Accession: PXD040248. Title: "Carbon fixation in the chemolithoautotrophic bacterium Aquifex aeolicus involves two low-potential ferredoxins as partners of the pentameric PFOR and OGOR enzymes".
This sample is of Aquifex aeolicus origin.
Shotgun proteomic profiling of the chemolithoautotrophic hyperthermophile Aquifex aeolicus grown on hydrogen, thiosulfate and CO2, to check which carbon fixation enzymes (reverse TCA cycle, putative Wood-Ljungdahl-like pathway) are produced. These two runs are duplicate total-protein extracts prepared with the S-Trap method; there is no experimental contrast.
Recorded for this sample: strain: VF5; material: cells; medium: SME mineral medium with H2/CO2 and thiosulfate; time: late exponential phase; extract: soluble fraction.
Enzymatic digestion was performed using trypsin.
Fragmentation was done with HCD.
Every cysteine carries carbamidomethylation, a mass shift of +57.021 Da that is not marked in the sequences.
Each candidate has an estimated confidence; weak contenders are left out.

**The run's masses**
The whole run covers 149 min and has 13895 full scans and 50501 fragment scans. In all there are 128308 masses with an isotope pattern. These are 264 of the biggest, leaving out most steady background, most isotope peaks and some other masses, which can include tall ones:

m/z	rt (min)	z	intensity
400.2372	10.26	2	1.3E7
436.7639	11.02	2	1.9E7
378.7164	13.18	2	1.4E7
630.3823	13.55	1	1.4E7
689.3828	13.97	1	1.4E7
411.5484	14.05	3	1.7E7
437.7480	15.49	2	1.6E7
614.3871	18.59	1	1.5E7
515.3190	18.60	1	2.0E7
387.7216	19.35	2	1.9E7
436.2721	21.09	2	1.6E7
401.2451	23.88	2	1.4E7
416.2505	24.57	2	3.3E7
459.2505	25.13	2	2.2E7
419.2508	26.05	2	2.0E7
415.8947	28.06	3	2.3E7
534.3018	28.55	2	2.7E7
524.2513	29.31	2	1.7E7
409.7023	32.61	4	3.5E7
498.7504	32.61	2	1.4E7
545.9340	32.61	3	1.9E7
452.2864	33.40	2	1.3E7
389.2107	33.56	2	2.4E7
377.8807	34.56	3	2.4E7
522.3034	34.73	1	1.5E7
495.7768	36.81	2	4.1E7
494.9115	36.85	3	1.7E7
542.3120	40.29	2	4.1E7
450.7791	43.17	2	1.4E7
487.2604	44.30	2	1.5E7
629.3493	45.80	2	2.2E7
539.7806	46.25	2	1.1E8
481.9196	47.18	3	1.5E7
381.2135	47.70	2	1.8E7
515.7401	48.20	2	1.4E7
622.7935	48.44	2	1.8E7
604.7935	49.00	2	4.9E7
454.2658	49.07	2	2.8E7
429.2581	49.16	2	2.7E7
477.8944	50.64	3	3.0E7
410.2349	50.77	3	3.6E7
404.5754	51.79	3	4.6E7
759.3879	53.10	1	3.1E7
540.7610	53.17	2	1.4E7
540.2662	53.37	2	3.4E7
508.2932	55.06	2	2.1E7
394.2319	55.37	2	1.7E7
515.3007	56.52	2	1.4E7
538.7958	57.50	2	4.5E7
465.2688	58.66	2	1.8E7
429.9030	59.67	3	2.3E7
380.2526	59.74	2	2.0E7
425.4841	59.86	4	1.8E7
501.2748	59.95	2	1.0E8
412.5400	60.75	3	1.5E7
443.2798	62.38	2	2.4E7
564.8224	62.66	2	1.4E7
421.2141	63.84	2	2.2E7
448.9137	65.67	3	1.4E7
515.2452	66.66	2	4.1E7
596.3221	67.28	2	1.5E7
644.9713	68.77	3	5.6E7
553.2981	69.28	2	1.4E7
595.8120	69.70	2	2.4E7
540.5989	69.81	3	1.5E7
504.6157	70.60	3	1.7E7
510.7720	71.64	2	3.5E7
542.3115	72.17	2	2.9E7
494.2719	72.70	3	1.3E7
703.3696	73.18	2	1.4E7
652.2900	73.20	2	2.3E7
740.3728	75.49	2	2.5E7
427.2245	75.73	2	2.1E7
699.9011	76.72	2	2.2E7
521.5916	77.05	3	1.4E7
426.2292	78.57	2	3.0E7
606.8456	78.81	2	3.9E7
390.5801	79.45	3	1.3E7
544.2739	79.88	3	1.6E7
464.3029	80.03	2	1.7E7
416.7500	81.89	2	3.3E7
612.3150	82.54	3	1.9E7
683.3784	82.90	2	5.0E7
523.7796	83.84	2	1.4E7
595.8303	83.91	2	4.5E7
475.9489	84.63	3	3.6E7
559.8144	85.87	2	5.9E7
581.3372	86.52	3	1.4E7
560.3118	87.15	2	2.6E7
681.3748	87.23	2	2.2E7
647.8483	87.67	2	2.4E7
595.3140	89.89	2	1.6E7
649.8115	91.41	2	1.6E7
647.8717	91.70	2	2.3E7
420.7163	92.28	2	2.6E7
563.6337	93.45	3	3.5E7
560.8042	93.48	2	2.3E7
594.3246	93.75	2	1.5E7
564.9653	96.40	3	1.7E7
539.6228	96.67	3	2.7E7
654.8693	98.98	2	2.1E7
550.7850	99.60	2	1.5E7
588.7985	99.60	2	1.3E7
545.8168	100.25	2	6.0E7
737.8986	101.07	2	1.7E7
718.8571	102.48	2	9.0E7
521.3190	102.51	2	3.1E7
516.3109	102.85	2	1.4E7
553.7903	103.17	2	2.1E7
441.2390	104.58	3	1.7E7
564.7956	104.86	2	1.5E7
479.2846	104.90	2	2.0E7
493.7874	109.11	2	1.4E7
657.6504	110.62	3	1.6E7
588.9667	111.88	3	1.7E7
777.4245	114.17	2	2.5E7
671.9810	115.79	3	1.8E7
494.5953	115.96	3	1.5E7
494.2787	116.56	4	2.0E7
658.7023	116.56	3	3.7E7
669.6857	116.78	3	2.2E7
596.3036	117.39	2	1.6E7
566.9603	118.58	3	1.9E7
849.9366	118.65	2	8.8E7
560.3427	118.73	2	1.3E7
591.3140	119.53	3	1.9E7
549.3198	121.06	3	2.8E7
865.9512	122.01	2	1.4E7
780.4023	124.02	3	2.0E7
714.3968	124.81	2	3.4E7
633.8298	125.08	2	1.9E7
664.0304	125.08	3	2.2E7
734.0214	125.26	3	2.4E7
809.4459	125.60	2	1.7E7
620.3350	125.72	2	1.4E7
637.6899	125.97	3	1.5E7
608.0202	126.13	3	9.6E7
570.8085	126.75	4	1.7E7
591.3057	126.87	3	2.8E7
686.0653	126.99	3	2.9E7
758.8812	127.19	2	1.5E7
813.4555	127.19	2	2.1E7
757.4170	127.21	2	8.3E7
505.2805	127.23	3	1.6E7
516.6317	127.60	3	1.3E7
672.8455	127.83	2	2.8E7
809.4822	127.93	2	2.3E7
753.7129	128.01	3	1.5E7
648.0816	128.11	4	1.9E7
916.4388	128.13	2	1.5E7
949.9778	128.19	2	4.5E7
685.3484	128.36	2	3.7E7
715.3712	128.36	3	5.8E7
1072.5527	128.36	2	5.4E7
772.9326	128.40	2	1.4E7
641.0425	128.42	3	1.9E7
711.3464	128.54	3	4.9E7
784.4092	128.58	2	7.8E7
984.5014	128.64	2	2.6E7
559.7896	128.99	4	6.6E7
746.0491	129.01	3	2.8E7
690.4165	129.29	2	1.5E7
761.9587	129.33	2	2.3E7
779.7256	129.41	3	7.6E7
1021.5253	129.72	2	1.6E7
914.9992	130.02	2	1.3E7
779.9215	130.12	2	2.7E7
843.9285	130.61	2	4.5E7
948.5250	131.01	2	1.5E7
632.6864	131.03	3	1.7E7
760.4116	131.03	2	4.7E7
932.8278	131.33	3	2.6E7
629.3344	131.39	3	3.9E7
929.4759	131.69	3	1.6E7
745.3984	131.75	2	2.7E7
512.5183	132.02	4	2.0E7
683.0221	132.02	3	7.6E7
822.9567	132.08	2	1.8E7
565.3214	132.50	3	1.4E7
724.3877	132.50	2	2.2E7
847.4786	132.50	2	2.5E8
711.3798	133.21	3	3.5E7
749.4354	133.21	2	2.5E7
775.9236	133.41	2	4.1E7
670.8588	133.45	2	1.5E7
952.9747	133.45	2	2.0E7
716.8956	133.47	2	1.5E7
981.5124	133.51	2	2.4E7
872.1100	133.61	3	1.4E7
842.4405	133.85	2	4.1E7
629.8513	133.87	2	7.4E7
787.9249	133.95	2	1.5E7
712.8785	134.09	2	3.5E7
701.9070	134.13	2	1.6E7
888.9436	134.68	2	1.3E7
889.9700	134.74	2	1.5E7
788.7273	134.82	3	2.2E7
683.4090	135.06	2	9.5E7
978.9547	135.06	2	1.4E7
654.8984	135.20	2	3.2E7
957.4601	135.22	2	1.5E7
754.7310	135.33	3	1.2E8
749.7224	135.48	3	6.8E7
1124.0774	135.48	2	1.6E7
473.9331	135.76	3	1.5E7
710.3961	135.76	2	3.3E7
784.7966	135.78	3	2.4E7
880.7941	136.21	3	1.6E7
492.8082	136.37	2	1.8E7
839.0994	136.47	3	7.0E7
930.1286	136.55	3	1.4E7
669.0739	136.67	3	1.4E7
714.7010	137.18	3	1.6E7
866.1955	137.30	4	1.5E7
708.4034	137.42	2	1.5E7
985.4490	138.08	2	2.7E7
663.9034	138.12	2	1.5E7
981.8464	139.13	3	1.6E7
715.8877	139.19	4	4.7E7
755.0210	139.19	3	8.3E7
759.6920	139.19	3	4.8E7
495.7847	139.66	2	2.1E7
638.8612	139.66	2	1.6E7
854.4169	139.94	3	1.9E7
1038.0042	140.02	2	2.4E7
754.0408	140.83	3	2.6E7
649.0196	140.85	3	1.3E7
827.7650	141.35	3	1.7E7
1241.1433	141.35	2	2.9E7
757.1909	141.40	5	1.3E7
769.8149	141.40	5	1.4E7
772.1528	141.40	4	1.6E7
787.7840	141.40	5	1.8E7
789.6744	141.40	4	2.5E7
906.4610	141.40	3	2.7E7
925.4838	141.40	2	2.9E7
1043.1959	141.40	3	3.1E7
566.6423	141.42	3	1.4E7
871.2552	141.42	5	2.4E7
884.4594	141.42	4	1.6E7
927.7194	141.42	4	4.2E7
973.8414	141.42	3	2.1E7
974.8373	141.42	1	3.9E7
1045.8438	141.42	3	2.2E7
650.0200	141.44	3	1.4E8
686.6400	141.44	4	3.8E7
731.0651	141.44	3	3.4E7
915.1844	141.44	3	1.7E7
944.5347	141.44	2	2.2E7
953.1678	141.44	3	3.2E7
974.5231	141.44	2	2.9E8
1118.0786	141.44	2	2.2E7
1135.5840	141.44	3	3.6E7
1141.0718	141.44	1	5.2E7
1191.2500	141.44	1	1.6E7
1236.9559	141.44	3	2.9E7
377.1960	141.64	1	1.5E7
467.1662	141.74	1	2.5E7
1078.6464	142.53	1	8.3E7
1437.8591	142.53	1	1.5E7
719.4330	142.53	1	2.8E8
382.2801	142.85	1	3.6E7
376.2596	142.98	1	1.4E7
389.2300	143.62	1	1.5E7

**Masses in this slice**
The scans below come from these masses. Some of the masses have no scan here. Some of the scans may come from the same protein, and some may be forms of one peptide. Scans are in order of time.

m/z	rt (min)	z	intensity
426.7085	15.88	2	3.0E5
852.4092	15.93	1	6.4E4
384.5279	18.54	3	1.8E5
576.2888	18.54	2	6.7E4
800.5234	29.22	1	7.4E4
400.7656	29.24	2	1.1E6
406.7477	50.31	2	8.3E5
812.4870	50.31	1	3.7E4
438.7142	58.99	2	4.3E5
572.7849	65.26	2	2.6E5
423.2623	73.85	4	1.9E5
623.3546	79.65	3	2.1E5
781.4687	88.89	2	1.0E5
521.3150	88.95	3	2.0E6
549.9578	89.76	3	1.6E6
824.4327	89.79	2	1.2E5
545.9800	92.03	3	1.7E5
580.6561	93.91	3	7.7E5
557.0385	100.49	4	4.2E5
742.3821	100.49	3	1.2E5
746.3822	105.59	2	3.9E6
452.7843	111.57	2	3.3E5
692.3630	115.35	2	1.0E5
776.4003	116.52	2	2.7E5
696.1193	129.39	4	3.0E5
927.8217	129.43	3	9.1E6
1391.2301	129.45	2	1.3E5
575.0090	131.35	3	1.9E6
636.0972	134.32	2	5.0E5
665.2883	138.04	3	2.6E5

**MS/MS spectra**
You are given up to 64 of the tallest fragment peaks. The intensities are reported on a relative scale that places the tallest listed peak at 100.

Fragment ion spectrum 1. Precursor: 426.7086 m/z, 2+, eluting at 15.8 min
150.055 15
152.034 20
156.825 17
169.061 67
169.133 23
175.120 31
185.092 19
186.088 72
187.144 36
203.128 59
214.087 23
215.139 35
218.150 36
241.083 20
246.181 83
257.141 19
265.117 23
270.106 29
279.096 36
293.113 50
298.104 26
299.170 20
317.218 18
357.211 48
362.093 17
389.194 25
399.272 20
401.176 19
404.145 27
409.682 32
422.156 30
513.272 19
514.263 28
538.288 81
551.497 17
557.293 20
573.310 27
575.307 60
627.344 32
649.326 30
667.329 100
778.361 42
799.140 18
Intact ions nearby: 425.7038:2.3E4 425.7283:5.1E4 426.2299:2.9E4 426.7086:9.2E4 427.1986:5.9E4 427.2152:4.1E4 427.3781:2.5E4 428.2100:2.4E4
Best candidate: GQEYEVK
How sure: 85%
From: Small ribosomal subunit protein bS1 (rpsA, O67462)
What each peak is: 667.33 -> y5, 246.18 -> y2, 538.29 -> y4, 186.09 -> b2, 169.06 -> b2-NH3, 357.21 -> y3-H2O, 778.36 -> y6-NH3, 649.33 -> y5-H2O, 422.16 -> int. EYE, 404.15 -> int. EYE-H2O, 298.10 -> b3-NH3, 389.19 -> y6-H2O++

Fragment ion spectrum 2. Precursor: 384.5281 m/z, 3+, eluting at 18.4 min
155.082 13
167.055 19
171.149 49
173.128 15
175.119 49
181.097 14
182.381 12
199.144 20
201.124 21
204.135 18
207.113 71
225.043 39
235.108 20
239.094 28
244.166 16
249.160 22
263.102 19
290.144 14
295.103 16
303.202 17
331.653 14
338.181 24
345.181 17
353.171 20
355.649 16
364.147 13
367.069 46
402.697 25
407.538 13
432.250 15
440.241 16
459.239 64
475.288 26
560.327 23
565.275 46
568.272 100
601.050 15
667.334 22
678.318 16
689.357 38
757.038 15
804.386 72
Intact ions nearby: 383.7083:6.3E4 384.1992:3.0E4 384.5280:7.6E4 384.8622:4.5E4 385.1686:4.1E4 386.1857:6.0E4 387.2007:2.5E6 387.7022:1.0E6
Best candidate: AYLDEQREK
How sure: 99%
From: Small ribosomal subunit protein bS1 (rpsA, O67462)
What each peak is: 804.39 -> y6, 207.11 -> a2, 459.24 -> y7++, 689.36 -> y5, 402.70 -> y6++, 235.11 -> b2, 345.18 -> y5++

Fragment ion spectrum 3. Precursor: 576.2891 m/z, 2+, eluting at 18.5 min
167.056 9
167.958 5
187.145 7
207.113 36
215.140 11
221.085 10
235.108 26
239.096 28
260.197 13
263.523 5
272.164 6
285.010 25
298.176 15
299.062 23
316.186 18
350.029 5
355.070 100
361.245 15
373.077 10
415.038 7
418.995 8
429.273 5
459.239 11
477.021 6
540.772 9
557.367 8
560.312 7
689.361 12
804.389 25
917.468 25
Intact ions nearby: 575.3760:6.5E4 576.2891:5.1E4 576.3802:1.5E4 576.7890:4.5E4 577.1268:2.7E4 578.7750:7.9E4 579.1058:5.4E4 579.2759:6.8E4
Same neutral mass as scan 2, at another charge and at about the same time. The peaks in common include that scan's b2, y5, y6 and y7++.
Best candidate: AYLDEQREK
How sure: 99%
From: Small ribosomal subunit protein bS1 (rpsA, O67462)
What each peak is: 207.11 -> a2, 235.11 -> b2, 917.47 -> y7, 804.39 -> y6, 689.36 -> y5, 459.24 -> y7++, 540.77 -> y8++, 560.31 -> y4

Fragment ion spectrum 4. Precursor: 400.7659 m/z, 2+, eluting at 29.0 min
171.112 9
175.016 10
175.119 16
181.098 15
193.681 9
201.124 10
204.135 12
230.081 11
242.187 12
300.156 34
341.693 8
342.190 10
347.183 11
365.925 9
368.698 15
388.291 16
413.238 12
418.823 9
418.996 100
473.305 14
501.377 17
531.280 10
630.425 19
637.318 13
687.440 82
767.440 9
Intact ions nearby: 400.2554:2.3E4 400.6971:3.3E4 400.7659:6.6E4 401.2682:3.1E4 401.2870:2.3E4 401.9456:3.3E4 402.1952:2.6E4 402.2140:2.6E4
Best candidate: LGEILKK
How sure: 95%
From: Small ribosomal subunit protein bS1 (rpsA, O67462)
What each peak is: 687.44 -> y6, 300.16 -> b3, 630.43 -> y5, 501.38 -> y4, 388.29 -> y3, 413.24 -> b4, 171.11 -> b2

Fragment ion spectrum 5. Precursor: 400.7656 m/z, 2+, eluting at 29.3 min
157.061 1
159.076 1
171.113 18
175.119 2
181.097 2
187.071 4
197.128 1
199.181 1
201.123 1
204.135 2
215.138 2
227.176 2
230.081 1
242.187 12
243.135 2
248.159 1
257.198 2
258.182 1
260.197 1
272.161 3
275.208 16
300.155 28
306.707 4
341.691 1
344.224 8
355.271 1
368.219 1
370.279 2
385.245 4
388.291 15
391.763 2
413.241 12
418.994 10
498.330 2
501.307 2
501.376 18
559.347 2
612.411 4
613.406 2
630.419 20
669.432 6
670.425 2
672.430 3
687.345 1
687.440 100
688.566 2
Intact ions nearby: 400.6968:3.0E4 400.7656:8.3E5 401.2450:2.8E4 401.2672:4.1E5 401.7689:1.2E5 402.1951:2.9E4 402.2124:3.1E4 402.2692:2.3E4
The same precursor as scan 4 and at about the same time. Recurring here: scan 4's b2, b3, b4, y3, y4, y5 and y6.
Best candidate: LGEILKK
How sure: 99%
From: Small ribosomal subunit protein bS1 (rpsA, O67462)
What each peak is: 687.44 -> y6, 300.16 -> b3, 630.42 -> y5, 171.11 -> b2, 501.38 -> y4, 275.21 -> y2, 388.29 -> y3, 413.24 -> b4, 242.19 -> int. LK, 344.22 -> y6++, 669.43 -> y6-H2O, 385.25 -> a4, 612.41 -> y5-H2O, 306.71 -> y5-H2O++, 187.07 -> int. GE, 272.16 -> a3, 257.20 -> y2-H2O, 215.14 -> int. EI-CO, 243.14 -> int. EI, 391.76 -> parent-H2O++, 227.18 -> int. IL, 370.28 -> y3-H2O, 199.18 -> int. IL-CO, 355.27 -> int. ILK, 159.08 -> int. GE-CO, 258.18 -> y2-NH3

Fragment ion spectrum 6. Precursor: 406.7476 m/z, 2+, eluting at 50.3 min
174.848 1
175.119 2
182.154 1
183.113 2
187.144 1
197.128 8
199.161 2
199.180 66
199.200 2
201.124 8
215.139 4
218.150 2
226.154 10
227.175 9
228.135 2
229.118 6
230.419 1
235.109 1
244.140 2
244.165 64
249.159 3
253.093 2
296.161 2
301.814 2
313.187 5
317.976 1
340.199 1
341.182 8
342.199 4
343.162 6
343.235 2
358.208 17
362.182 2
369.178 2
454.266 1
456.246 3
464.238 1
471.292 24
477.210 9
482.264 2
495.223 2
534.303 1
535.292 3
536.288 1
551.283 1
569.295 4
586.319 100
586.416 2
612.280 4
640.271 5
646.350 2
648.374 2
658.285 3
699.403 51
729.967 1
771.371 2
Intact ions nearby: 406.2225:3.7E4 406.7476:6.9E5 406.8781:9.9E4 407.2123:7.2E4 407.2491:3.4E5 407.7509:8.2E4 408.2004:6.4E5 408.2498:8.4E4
Best candidate: IIDINPK
How sure: 95%
From: Small ribosomal subunit protein bS1 (rpsA, O67462)
What each peak is: 586.32 -> y5, 199.18 -> a2, 244.17 -> y2, 699.40 -> y6, 471.29 -> y4, 358.21 -> y3, 226.15 -> y2-H2O, 227.18 -> b2, 341.18 -> y3-NH3, 201.12 -> int. ID-CO, 229.12 -> int. ID, 343.16 -> int. DIN, 569.30 -> y5-NH3, 342.20 -> b3, 456.25 -> int. IDIN, 228.14 -> int. IN, 648.37 -> b6-H2O, 454.27 -> y4-NH3, 340.20 -> y3-H2O

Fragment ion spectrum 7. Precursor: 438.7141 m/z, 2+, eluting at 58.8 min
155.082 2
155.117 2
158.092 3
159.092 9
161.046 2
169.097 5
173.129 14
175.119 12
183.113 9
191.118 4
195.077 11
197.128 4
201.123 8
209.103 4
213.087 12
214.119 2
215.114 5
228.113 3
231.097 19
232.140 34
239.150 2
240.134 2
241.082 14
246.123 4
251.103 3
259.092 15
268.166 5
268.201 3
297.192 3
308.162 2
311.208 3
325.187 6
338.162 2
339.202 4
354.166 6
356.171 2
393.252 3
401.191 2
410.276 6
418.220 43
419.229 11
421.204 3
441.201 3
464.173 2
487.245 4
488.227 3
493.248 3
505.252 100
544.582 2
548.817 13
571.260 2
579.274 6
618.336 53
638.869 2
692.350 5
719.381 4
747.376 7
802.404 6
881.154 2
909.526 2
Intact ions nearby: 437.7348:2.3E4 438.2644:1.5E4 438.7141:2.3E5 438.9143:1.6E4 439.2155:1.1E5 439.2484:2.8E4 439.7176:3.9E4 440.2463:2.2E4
Best candidate: EELSWGR
How sure: 99%
From: Small ribosomal subunit protein bS1 (rpsA, O67462)
What each peak is: 505.25 -> y4, 618.34 -> y5, 418.22 -> y3, 232.14 -> y2, 231.10 -> a2, 259.09 -> b2, 241.08 -> b2-H2O, 173.13 -> int. LS-CO, 175.12 -> y1, 183.11 -> int. LS-H2O, 159.09 -> Imm-W, 201.12 -> int. LS, 747.38 -> y6, 354.17 -> b3-H2O, 215.11 -> y2-NH3, 487.25 -> y4-H2O, 488.23 -> y4-NH3, 158.09 -> y1-NH3, 441.20 -> b4-H2O, 401.19 -> y3-NH3

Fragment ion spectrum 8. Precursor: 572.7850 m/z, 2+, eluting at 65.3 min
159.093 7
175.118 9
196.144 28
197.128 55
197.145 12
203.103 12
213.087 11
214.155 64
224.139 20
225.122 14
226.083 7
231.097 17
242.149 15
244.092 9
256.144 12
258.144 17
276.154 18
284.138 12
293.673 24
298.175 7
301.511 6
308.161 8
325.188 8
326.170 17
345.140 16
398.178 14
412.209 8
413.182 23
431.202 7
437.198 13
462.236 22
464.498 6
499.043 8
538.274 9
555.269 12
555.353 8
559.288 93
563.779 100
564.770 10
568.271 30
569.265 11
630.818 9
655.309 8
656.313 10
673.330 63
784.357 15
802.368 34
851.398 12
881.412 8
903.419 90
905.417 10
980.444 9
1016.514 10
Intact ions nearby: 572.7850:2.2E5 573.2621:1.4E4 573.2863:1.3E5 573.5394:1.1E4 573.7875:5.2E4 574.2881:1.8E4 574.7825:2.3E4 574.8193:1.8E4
Best candidate: QLTENPWEK
How sure: 99%
From: Small ribosomal subunit protein bS1 (rpsA, O67462)
What each peak is: 563.78 -> parent-H2O++, 559.29 -> y4, 903.42 -> y7, 214.16 -> a2, 673.33 -> y5, 802.37 -> y6, 568.27 -> b5-H2O, 413.18 -> int. PWE, 462.24 -> y3, 224.14 -> b2-H2O, 276.15 -> y2, 231.10 -> int. TE, 326.17 -> b3-NH3, 258.14 -> y2-H2O, 345.14 -> int. TEN, 242.15 -> b2, 784.36 -> y6-H2O, 225.12 -> b2-NH3, 851.40 -> b7-H2O, 256.14 -> int. PW-CO, 284.14 -> int. PW, 203.10 -> int. TE-CO, 569.27 -> b5-NH3, 213.09 -> int. TE-H2O, 1016.51 -> y8, 656.31 -> y5-NH3, 244.09 -> int. EN, 980.44 -> b8-H2O, 325.19 -> b3-H2O, 655.31 -> y5-H2O, 226.08 -> int. EN-H2O, 159.09 -> Imm-W

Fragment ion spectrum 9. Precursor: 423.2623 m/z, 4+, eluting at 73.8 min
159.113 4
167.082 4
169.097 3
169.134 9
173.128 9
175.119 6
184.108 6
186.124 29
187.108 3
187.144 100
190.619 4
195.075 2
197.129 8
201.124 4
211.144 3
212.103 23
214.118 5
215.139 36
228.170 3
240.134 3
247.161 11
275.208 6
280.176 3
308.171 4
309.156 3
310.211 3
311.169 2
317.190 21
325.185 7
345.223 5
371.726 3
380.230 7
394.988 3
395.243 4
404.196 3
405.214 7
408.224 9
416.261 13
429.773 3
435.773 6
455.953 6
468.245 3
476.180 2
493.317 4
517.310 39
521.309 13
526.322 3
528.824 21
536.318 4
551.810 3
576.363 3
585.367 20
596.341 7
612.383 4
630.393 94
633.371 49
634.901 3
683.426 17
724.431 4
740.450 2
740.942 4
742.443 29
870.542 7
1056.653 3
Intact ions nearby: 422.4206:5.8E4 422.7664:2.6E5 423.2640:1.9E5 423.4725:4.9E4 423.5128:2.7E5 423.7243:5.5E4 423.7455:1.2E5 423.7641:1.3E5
Best candidate: IPNPVLSVKPLQEKK
How sure: 99%
From: Small ribosomal subunit protein bS1 (rpsA, O67462)
What each peak is: 742.44 -> y6, 528.82 -> y9++, 585.37 -> y10++, 683.43 -> y12++, 521.31 -> b5, 408.22 -> int. PNPV, 325.19 -> b3, 405.21 -> b4-NH3, 870.54 -> y7, 596.34 -> int. PLQEK, 455.95 -> y12+++, 275.21 -> y2, 435.77 -> y7++, 724.43 -> y6-H2O, 493.32 -> a5, 211.14 -> b2, 310.21 -> int. PVL, 371.73 -> y6++, 526.32 -> y14+++, 468.25 -> int. PLQE, 309.16 -> int. PNP, 576.36 -> y10-H2O++, 634.90 -> y11++, 311.17 -> int. NPV, 740.45 -> y13++
Further peaks fit a co-eluting peptide: TILTAIGR/2 at m/z 422.77, with 175.12 -> y1, 215.14 -> b2, 345.22 -> y3, 416.26 -> y4, 517.31 -> y5, 630.39 -> y6

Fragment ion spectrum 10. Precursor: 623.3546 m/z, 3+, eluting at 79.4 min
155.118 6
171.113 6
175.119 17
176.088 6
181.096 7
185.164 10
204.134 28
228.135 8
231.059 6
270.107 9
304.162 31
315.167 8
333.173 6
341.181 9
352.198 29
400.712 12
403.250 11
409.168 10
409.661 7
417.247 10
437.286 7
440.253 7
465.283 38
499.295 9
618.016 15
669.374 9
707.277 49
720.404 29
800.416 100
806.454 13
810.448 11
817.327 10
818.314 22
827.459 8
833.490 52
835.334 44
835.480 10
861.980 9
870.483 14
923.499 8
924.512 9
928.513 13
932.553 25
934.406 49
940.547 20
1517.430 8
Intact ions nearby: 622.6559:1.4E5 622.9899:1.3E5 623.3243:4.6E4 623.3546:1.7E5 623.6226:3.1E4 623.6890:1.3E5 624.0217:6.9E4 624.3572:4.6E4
Best candidate: KQELLNTLKPGDVVEGK
How sure: 99%
From: Small ribosomal subunit protein bS1 (rpsA, O67462)
What each peak is: 800.42 -> y8, 204.13 -> y2, 940.55 -> b8, 870.48 -> y16++, 806.45 -> y15++, 928.51 -> y9, 400.71 -> y8++, 270.11 -> int. PGD, 499.30 -> b4, 669.37 -> b12++, 315.17 -> y3-H2O, 827.46 -> b7, 333.17 -> y3
Further peaks fit a co-eluting peptide: ITHIPTGIVVQCQDER/3 at m/z 622.66, with 175.12 -> y1, 304.16 -> y2, 352.20 -> b3, 465.28 -> b4, 707.28 -> y5, 720.40 -> b7, 833.49 -> b8, 835.33 -> y6, 932.55 -> b9, 934.41 -> y7

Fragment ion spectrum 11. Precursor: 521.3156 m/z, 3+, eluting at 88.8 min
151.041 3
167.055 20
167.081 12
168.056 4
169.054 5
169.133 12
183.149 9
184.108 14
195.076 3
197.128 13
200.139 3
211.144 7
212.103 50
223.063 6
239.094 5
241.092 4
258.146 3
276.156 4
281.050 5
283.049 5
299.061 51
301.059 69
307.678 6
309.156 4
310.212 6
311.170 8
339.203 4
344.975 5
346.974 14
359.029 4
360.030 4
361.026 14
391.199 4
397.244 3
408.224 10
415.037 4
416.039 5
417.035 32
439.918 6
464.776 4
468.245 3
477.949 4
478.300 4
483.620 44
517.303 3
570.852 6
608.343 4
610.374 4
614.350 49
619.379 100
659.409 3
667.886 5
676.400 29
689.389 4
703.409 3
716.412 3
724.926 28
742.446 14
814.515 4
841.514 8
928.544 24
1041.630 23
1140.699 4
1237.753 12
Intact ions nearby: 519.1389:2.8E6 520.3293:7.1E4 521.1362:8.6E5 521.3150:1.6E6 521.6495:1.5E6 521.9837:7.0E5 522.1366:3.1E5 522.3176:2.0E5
Against scan 9, the neutral mass is about 128.10 Da lighter. Shared peaks include scan 9's b2. Shifted by that mass, divided by the ion's charge: that scan's y6 to 614.35 (y5 here), y6++ to 307.68 (y5++ here), y7 to 742.45 (y6 here), y9++ to 464.78 (y8++ here), y11++ to 570.85 (y10++ here).
Best candidate: IPNPVLSVKPLQEK
How sure: 99%
From: Small ribosomal subunit protein bS1 (rpsA, O67462)
What each peak is: 619.38 -> y11++, 212.10 -> int. PN, 614.35 -> y5, 483.62 -> y13+++, 676.40 -> y12++, 724.93 -> y13++, 928.54 -> y8, 1041.63 -> y9, 742.45 -> y6, 184.11 -> int. PN-CO, 197.13 -> int. PV, 169.13 -> int. PV-CO, 1237.75 -> y11, 408.22 -> int. PNPV, 183.15 -> a2, 841.51 -> y7, 311.17 -> int. NPV, 211.14 -> b2, 310.21 -> int. PVL, 307.68 -> y5++, 570.85 -> y10++, 667.89 -> y12-NH3++, 276.16 -> y2, 464.78 -> y8++, 309.16 -> int. PNP, 339.20 -> int. PLQ, 1140.70 -> y10, 608.34 -> int. PNPVLS, 610.37 -> y11-H2O++, 716.41 -> y13-NH3++, 397.24 -> int. PVLS, 258.15 -> y2-H2O, 517.30 -> y4, 468.25 -> int. PLQE, 703.41 -> b7-H2O

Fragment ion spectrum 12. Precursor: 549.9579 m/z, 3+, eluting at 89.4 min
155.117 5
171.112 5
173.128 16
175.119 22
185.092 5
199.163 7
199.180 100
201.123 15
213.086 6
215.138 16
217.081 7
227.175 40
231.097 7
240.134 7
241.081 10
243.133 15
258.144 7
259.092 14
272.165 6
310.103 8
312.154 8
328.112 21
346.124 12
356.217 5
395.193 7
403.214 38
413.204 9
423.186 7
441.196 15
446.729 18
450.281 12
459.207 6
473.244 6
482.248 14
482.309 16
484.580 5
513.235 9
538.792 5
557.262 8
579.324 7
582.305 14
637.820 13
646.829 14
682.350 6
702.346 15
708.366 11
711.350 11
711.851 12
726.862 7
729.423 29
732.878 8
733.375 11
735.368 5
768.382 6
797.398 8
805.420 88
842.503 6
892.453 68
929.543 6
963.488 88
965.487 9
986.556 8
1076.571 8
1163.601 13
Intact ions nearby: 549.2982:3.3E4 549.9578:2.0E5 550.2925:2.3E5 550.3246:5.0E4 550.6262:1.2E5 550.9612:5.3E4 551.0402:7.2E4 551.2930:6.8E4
Best candidate: LLEESIASPEEFKR
How sure: 99%
From: Small ribosomal subunit protein bS1 (rpsA, O67462)
What each peak is: 199.18 -> a2, 805.42 -> y6, 963.49 -> y8, 892.45 -> y7, 227.18 -> b2, 403.21 -> y6++, 175.12 -> y1, 328.11 -> int. EES-H2O, 446.73 -> y7++, 173.13 -> int. SI-CO, 215.14 -> int. LE-CO, 702.35 -> y12-H2O++, 243.13 -> int. LE, 201.12 -> int. SI, 582.31 -> y10++, 646.83 -> y11++, 259.09 -> int. EE, 482.25 -> y8++, 637.82 -> y11-H2O++, 1163.60 -> y10, 346.12 -> int. EES, 450.28 -> y3, 711.85 -> y12++ isotope, 711.35 -> y12++, 708.37 -> y5, 241.08 -> int. EE-H2O, 1076.57 -> y9, 231.10 -> int. EE-CO, 217.08 -> int. ES, 579.32 -> y4, 473.24 -> y8-H2O++, 459.21 -> int. LEES, 356.22 -> b3, 538.79 -> y9++, 185.09 -> int. SP

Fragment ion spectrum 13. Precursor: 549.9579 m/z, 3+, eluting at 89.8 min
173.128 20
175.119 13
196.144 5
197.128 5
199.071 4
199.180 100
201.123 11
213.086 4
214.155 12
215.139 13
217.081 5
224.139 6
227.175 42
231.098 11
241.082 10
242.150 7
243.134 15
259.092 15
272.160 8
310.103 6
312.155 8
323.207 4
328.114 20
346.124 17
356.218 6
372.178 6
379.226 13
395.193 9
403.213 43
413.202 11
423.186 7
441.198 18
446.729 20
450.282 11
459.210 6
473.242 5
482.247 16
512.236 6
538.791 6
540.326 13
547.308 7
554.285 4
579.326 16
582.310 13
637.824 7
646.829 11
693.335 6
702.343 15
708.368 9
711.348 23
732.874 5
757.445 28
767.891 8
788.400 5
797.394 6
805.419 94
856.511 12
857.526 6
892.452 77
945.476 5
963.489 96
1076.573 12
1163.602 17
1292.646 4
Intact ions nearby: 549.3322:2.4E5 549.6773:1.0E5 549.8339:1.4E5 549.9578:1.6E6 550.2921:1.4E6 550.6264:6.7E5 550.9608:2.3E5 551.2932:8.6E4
The same precursor as scan 12 and at about the same time. The peaks in common include scan 12's y8, y8++, y9, y9++, y10, y10++, y11++ and y12++.
Best candidate: LLEESIASPEEFKR
How sure: 99%
From: Small ribosomal subunit protein bS1 (rpsA, O67462)
What each peak is: 199.18 -> a2, 963.49 -> y8, 805.42 -> y6, 892.45 -> y7, 403.21 -> y6++, 227.18 -> b2, 711.35 -> y12++, 446.73 -> y7++, 328.11 -> int. EES-H2O, 173.13 -> int. SI-CO, 1163.60 -> y10, 346.12 -> int. EES, 482.25 -> y8++, 579.33 -> y4, 243.13 -> int. LE, 259.09 -> int. EE, 702.34 -> y12-H2O++, 582.31 -> y10++, 175.12 -> y1, 215.14 -> int. LE-CO, 1076.57 -> y9, 646.83 -> y11++, 201.12 -> int. SI, 231.10 -> int. EE-CO, 450.28 -> y3, 241.08 -> int. EE-H2O, 708.37 -> y5, 767.89 -> y13++, 272.16 -> int. SIA, 637.82 -> y11-H2O++, 538.79 -> y9++, 459.21 -> int. LEES, 356.22 -> b3, 372.18 -> int. LEE, 788.40 -> y6-NH3, 217.08 -> int. ES, 473.24 -> y8-H2O++, 945.48 -> y8-H2O, 554.29 -> b5-H2O, 199.07 -> int. ES-H2O, 1292.65 -> y11

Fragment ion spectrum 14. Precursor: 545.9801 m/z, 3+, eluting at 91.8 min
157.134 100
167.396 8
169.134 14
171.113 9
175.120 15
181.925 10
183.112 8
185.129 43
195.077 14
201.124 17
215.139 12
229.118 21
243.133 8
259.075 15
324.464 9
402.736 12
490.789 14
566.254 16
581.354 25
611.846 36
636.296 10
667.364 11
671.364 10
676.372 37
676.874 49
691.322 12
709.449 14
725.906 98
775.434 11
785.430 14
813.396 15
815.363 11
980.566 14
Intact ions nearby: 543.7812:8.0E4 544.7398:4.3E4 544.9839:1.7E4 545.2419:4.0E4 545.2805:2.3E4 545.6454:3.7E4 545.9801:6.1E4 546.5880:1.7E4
Best candidate: AIVELEDGVKGVIHR picked at isotope +1
How sure: 99%
From: Small ribosomal subunit protein bS1 (rpsA, O67462)
What each peak is: 157.13 -> a2, 725.91 -> y13++, 676.87 -> y12++ isotope, 185.13 -> b2, 676.37 -> y12++, 611.85 -> y11++, 581.35 -> y5, 229.12 -> int. VE, 201.12 -> int. VE-CO, 175.12 -> y1, 709.45 -> y6, 980.57 -> y9, 490.79 -> y9++, 215.14 -> int. EL-CO, 667.36 -> y12-H2O++, 243.13 -> int. EL

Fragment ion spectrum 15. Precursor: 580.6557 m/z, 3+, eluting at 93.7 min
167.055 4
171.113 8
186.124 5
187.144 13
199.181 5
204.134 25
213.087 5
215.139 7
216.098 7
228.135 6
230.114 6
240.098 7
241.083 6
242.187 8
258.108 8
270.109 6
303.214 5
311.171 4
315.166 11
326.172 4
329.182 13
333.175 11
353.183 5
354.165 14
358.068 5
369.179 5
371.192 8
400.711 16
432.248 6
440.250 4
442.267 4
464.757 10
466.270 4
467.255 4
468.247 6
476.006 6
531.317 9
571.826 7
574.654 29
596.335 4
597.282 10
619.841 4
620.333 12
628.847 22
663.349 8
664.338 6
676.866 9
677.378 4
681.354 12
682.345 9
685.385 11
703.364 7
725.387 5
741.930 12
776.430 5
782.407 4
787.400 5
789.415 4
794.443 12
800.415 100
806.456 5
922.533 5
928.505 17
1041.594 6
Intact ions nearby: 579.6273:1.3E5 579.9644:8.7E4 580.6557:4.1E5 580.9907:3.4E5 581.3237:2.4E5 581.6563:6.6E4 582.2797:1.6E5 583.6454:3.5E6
Against scan 10, this peptide measures about 128.10 Da lighter. Recurring here: scan 10's y2, y3, y8, y8++, y9 and y15++. Moved by the same mass: that scan's b4 to 371.19 (b3 here).
Best candidate: QELLNTLKPGDVVEGK
How sure: 99%
From: Small ribosomal subunit protein bS1 (rpsA, O67462)
What each peak is: 800.42 -> y8, 574.65 -> parent-H2O+++, 204.13 -> y2, 628.85 -> y12++, 928.51 -> y9, 400.71 -> y8++, 354.17 -> b3-NH3, 329.18 -> int. LNT, 187.14 -> int. TL-CO, 681.35 -> b6-H2O, 620.33 -> y12-NH3++, 794.44 -> b7-H2O, 741.93 -> y14++, 685.39 -> y13++, 333.18 -> y3, 315.17 -> y3-H2O, 464.76 -> y9++, 531.32 -> y5, 682.35 -> b6-NH3, 676.87 -> y13-NH3++, 242.19 -> int. LK, 371.19 -> b3, 258.11 -> b2, 215.14 -> int. TL, 216.10 -> int. NT, 571.83 -> y11++, 240.10 -> b2-H2O, 703.36 -> y7, 228.14 -> int. LN, 230.11 -> a2, 1041.59 -> y10, 270.11 -> int. PGD, 432.25 -> y4, 468.25 -> int. PGDVV, 241.08 -> b2-NH3, 353.18 -> b3-H2O, 369.18 -> int. PGDV, 922.53 -> b8-H2O, 806.46 -> y15++, 186.12 -> y2-H2O, 619.84 -> y12-H2O++, 311.17 -> int. LNT-H2O, 467.26 -> b4-NH3, 782.41 -> y8-H2O, 442.27 -> int. LLNT, 466.27 -> b4-H2O

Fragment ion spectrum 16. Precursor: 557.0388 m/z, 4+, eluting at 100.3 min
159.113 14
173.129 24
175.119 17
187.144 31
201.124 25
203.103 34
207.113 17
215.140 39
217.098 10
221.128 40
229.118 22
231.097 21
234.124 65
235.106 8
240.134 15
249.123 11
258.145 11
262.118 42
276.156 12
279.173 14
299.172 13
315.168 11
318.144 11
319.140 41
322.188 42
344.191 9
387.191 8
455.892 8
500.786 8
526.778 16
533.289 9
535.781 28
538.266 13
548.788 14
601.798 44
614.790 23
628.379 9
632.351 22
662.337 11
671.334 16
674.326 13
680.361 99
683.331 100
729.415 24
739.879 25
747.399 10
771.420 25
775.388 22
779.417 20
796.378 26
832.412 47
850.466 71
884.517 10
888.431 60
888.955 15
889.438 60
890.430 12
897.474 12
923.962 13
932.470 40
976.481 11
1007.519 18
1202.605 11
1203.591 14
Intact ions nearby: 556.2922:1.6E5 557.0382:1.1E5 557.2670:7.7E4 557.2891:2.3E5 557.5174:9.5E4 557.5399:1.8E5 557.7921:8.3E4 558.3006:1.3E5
Best candidate: ITFSINALYGEKPEEKEEK
How sure: 99%
From: Small ribosomal subunit protein bS1 (rpsA, O67462)
What each peak is: 683.33 -> y11++, 889.44 -> y7 isotope, 888.43 -> y7, 832.41 -> y14++, 601.80 -> y10++, 932.47 -> y16++, 215.14 -> b2, 203.10 -> y3++, 187.14 -> a2, 739.88 -> y12++, 775.39 -> y13++, 888.96 -> y15++, 674.33 -> y11-H2O++, 299.17 -> int. INA, 923.96 -> y16-NH3++, 276.16 -> y2, 662.34 -> y5, 315.17 -> int. SIN, 258.15 -> y2-H2O, 747.40 -> b7, 533.29 -> y4, 387.19 -> y3-H2O, 455.89 -> y11+++

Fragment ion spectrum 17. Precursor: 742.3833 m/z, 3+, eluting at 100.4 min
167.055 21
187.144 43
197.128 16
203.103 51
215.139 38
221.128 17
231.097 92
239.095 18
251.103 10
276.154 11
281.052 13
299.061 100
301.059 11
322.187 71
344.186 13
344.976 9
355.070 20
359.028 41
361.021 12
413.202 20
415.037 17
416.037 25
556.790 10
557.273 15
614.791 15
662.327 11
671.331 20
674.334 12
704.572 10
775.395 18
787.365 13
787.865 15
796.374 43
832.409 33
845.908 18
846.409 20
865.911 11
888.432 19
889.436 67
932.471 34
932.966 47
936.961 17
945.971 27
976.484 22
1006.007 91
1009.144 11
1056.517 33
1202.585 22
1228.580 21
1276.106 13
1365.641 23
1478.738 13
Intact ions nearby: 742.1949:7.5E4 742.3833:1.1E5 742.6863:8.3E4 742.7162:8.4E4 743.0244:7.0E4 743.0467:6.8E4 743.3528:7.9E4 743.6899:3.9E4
The same neutral mass as scan 16, at another charge and at about the same time. Shared peaks include scan 16's b2, y2, y3++, y5, y7, y13++, y14++ and y16++.
Best candidate: ITFSINALYGEKPEEKEEK
How sure: 99%
From: Small ribosomal subunit protein bS1 (rpsA, O67462)
What each peak is: 1006.01 -> y17++, 203.10 -> y3++, 932.97 -> y16++ isotope, 187.14 -> a2, 215.14 -> b2, 932.47 -> y16++, 832.41 -> y14++, 1056.52 -> y18++, 1365.64 -> y11, 1202.59 -> y10, 888.43 -> y7, 775.40 -> y13++, 197.13 -> b2-H2O, 1478.74 -> y12, 674.33 -> y11-H2O++, 662.33 -> y5, 276.15 -> y2

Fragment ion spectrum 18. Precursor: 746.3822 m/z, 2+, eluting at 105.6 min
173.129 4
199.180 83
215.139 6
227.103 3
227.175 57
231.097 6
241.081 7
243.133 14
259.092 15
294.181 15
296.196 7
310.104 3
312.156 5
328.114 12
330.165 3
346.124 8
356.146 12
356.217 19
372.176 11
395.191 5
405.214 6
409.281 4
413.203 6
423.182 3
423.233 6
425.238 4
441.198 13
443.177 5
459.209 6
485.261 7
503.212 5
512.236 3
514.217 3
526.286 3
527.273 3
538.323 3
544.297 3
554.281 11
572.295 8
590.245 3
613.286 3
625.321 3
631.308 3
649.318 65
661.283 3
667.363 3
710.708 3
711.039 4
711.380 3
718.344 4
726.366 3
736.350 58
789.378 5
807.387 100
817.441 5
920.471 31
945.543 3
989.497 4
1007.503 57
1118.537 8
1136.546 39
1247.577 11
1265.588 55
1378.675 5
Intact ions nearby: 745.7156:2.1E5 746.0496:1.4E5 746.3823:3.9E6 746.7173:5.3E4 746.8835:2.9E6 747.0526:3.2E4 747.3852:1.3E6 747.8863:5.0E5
Against scan 12, the neutral mass is about 156.10 Da lighter. The peaks in common include scan 12's b2 and b3. Moved by the same mass: scan 12's y3 to 294.18 (y2 here), y6 to 649.32 (y5 here), y7 to 736.35 (y6 here), y8 to 807.39 (y7 here), y9 to 920.47 (y8 here).
Best candidate: LLEESIASPEEFK
How sure: 99%
From: Small ribosomal subunit protein bS1 (rpsA, O67462)
What each peak is: 807.39 -> y7, 199.18 -> a2, 649.32 -> y5, 736.35 -> y6, 227.18 -> b2, 1007.50 -> y9, 1265.59 -> y11, 1136.55 -> y10, 920.47 -> y8, 356.22 -> b3, 259.09 -> int. EE, 294.18 -> y2, 243.13 -> int. LE, 356.15 -> int. PEE, 328.11 -> int. EES-H2O, 372.18 -> int. LEE, 1247.58 -> y11-H2O, 554.28 -> b5-H2O, 572.30 -> b5, 346.12 -> int. EES, 1118.54 -> y10-H2O, 485.26 -> b4, 241.08 -> int. EE-H2O, 459.21 -> int. LEES, 405.21 -> y3-H2O, 231.10 -> int. EE-CO, 215.14 -> int. LE-CO, 1378.68 -> y12, 443.18 -> int. SPEE, 395.19 -> y7-H2O++, 503.21 -> int. PEEF, 312.16 -> int. ESI-H2O, 789.38 -> y7-H2O, 989.50 -> y9-H2O, 718.34 -> y6-H2O, 544.30 -> a5, 631.31 -> y5-H2O, 667.36 -> b6-H2O, 227.10 -> int. PE, 330.17 -> int. ESI

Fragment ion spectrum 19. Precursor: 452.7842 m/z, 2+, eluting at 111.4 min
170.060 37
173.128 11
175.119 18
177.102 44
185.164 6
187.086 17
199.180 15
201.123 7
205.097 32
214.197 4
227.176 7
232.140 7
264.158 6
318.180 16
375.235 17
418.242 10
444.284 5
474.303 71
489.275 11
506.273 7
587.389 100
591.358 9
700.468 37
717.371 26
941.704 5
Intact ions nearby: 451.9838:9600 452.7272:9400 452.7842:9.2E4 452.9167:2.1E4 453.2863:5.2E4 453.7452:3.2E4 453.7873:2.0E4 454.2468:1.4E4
Best candidate: GFIIVSLR
How sure: 99%
From: Small ribosomal subunit protein bS1 (rpsA, O67462)
What each peak is: 587.39 -> y5, 474.30 -> y4, 177.10 -> a2, 700.47 -> y6, 205.10 -> b2, 175.12 -> y1, 187.09 -> b2-H2O, 375.24 -> y3, 318.18 -> b3, 199.18 -> int. II-CO, 173.13 -> int. SL-CO, 227.18 -> int. II, 201.12 -> int. SL

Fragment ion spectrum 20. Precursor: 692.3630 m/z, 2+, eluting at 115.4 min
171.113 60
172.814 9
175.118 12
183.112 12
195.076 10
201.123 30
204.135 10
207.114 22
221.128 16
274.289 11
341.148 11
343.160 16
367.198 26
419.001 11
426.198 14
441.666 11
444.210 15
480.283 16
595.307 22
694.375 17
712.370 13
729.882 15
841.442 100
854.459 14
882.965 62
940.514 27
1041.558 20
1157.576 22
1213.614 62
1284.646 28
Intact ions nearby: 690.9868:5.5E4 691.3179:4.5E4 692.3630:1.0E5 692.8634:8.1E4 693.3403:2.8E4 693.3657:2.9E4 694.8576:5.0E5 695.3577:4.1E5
Best candidate: VAGDTVFVDIGYK
How sure: 99%
From: Small ribosomal subunit protein bS1 (rpsA, O67462)
What each peak is: 841.44 -> y7, 1213.61 -> y11, 171.11 -> b2, 201.12 -> int. TV, 1284.65 -> y12, 940.51 -> y8, 367.20 -> y3, 595.31 -> y5, 1041.56 -> y9, 694.38 -> y6, 343.16 -> b4, 480.28 -> y4, 444.21 -> b5, 426.20 -> b5-H2O, 183.11 -> int. TV-H2O

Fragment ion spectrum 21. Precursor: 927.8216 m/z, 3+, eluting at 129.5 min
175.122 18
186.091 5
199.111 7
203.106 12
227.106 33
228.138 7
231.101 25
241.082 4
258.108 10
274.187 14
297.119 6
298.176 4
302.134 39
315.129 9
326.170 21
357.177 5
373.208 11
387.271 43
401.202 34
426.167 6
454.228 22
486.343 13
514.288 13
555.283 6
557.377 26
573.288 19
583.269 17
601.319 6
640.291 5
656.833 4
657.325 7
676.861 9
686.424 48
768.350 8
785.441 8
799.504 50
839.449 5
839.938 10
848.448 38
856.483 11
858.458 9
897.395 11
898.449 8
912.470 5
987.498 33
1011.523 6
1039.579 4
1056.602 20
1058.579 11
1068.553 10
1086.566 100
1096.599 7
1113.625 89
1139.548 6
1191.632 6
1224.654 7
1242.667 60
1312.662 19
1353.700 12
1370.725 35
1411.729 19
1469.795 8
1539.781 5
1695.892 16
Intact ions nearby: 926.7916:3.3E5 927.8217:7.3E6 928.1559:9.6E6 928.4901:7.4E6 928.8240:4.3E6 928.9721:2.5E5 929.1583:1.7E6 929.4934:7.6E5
Best candidate: TEAVISKEEVPEVQEGQEIEAVLVR
How sure: 99%
From: Small ribosomal subunit protein bS1 (rpsA, O67462)
What each peak is: 1086.57 -> b10, 1113.63 -> y10, 1242.67 -> y11, 799.50 -> y7, 686.42 -> y6, 387.27 -> y3, 302.13 -> b3, 848.45 -> y15++, 1370.73 -> y12, 401.20 -> b4, 987.50 -> b9, 557.38 -> y5, 454.23 -> int. PEVQ, 326.17 -> int. EVP, 1056.60 -> y9, 1312.66 -> b12, 1411.73 -> b13, 583.27 -> int. PEVQE, 1695.89 -> y15, 274.19 -> y2, 486.34 -> y4, 514.29 -> b5, 1353.70 -> y12-NH3, 373.21 -> a4, 839.94 -> y15-NH3++, 258.11 -> int. QE, 1068.55 -> b10-H2O, 676.86 -> y12-H2O++, 858.46 -> b8, 315.13 -> int. QEG, 1469.80 -> y13, 1096.60 -> y10-NH3, 1224.65 -> y11-H2O, 601.32 -> b6, 1139.55 -> b21-H2O++, 297.12 -> int. QEG-H2O, 1539.78 -> b14, 839.45 -> y15-H2O++, 640.29 -> int. PEVQEG, 357.18 -> int. EVQ, 656.83 -> b12++, 1039.58 -> y9-NH3

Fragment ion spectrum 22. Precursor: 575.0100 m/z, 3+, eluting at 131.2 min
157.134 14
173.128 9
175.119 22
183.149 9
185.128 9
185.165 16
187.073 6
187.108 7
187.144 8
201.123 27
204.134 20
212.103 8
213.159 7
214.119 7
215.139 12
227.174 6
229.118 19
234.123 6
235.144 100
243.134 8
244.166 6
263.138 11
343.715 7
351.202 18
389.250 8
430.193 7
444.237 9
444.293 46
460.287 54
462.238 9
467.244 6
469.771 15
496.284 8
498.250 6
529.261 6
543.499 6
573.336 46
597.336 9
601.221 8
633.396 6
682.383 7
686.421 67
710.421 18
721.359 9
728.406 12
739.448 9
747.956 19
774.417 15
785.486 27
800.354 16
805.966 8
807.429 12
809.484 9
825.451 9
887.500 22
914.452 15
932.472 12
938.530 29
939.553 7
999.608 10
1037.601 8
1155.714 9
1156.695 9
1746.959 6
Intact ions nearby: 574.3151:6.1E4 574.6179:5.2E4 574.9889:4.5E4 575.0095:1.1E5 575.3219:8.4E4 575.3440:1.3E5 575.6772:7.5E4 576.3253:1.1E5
Best candidate: IDPNKGVTLVIEGVLR
How sure: 99%
From: Small ribosomal subunit protein bS1 (rpsA, O67462)
What each peak is: 686.42 -> y6, 444.29 -> y4, 573.34 -> y5, 938.53 -> b9, 201.12 -> a2, 785.49 -> y7, 175.12 -> y1, 229.12 -> b2, 747.96 -> y14++, 469.77 -> b9++, 807.43 -> b8-H2O, 999.61 -> y9, 597.34 -> int. PNKGVT, 1155.71 -> y11, 739.45 -> y14-NH3++, 825.45 -> b8, 1037.60 -> b10, 343.72 -> y6++, 633.40 -> y12-H2O++

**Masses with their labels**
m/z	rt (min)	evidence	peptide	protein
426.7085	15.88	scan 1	GQEYEVK	rpsA
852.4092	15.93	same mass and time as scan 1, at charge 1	GQEYEVK	rpsA
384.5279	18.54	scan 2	AYLDEQREK	rpsA
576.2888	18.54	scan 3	AYLDEQREK	rpsA
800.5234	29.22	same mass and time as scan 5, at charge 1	LGEILKK	rpsA
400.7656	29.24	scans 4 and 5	LGEILKK	rpsA
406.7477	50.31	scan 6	IIDINPK	rpsA
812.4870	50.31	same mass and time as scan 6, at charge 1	IIDINPK	rpsA
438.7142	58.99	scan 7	EELSWGR	rpsA
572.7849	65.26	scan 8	QLTENPWEK	rpsA
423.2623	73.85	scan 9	IPNPVLSVKPLQEKK	rpsA
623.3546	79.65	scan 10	KQELLNTLKPGDVVEGK	rpsA
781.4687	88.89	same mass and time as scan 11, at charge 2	IPNPVLSVKPLQEK	rpsA
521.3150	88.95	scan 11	IPNPVLSVKPLQEK	rpsA
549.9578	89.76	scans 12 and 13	LLEESIASPEEFKR	rpsA
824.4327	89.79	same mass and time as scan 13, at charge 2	LLEESIASPEEFKR	rpsA
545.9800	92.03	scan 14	AIVELEDGVKGVIHR picked at isotope +1	rpsA
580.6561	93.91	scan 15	QELLNTLKPGDVVEGK	rpsA
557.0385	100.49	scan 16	ITFSINALYGEKPEEKEEK	rpsA
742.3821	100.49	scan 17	ITFSINALYGEKPEEKEEK	rpsA
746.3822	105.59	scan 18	LLEESIASPEEFK	rpsA
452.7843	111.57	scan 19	GFIIVSLR	rpsA
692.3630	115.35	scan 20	VAGDTVFVDIGYK	rpsA
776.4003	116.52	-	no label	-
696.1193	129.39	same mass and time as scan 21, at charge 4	TEAVISKEEVPEVQEGQEIEAVLVR	rpsA
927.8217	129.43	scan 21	TEAVISKEEVPEVQEGQEIEAVLVR	rpsA
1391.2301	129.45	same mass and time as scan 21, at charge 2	TEAVISKEEVPEVQEGQEIEAVLVR	rpsA
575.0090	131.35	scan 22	IDPNKGVTLVIEGVLR	rpsA
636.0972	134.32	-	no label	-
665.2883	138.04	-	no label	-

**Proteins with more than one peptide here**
- Scans 1, 2, 3, 4, 5, 6, 7, 8, 9, 10, 11, 12, 13, 14, 15, 16, 17, 18, 19, 20, 21 and 22: 18 peptides of Small ribosomal subunit protein bS1 (rpsA, O67462). These scans cover residues 7-20, 31-68, 73-87, 162-170, 172-188, 192-207, 213-219, 245-252, 366-380, 419-427, 476-489, 493-511 and 525-531 of its 535 residues.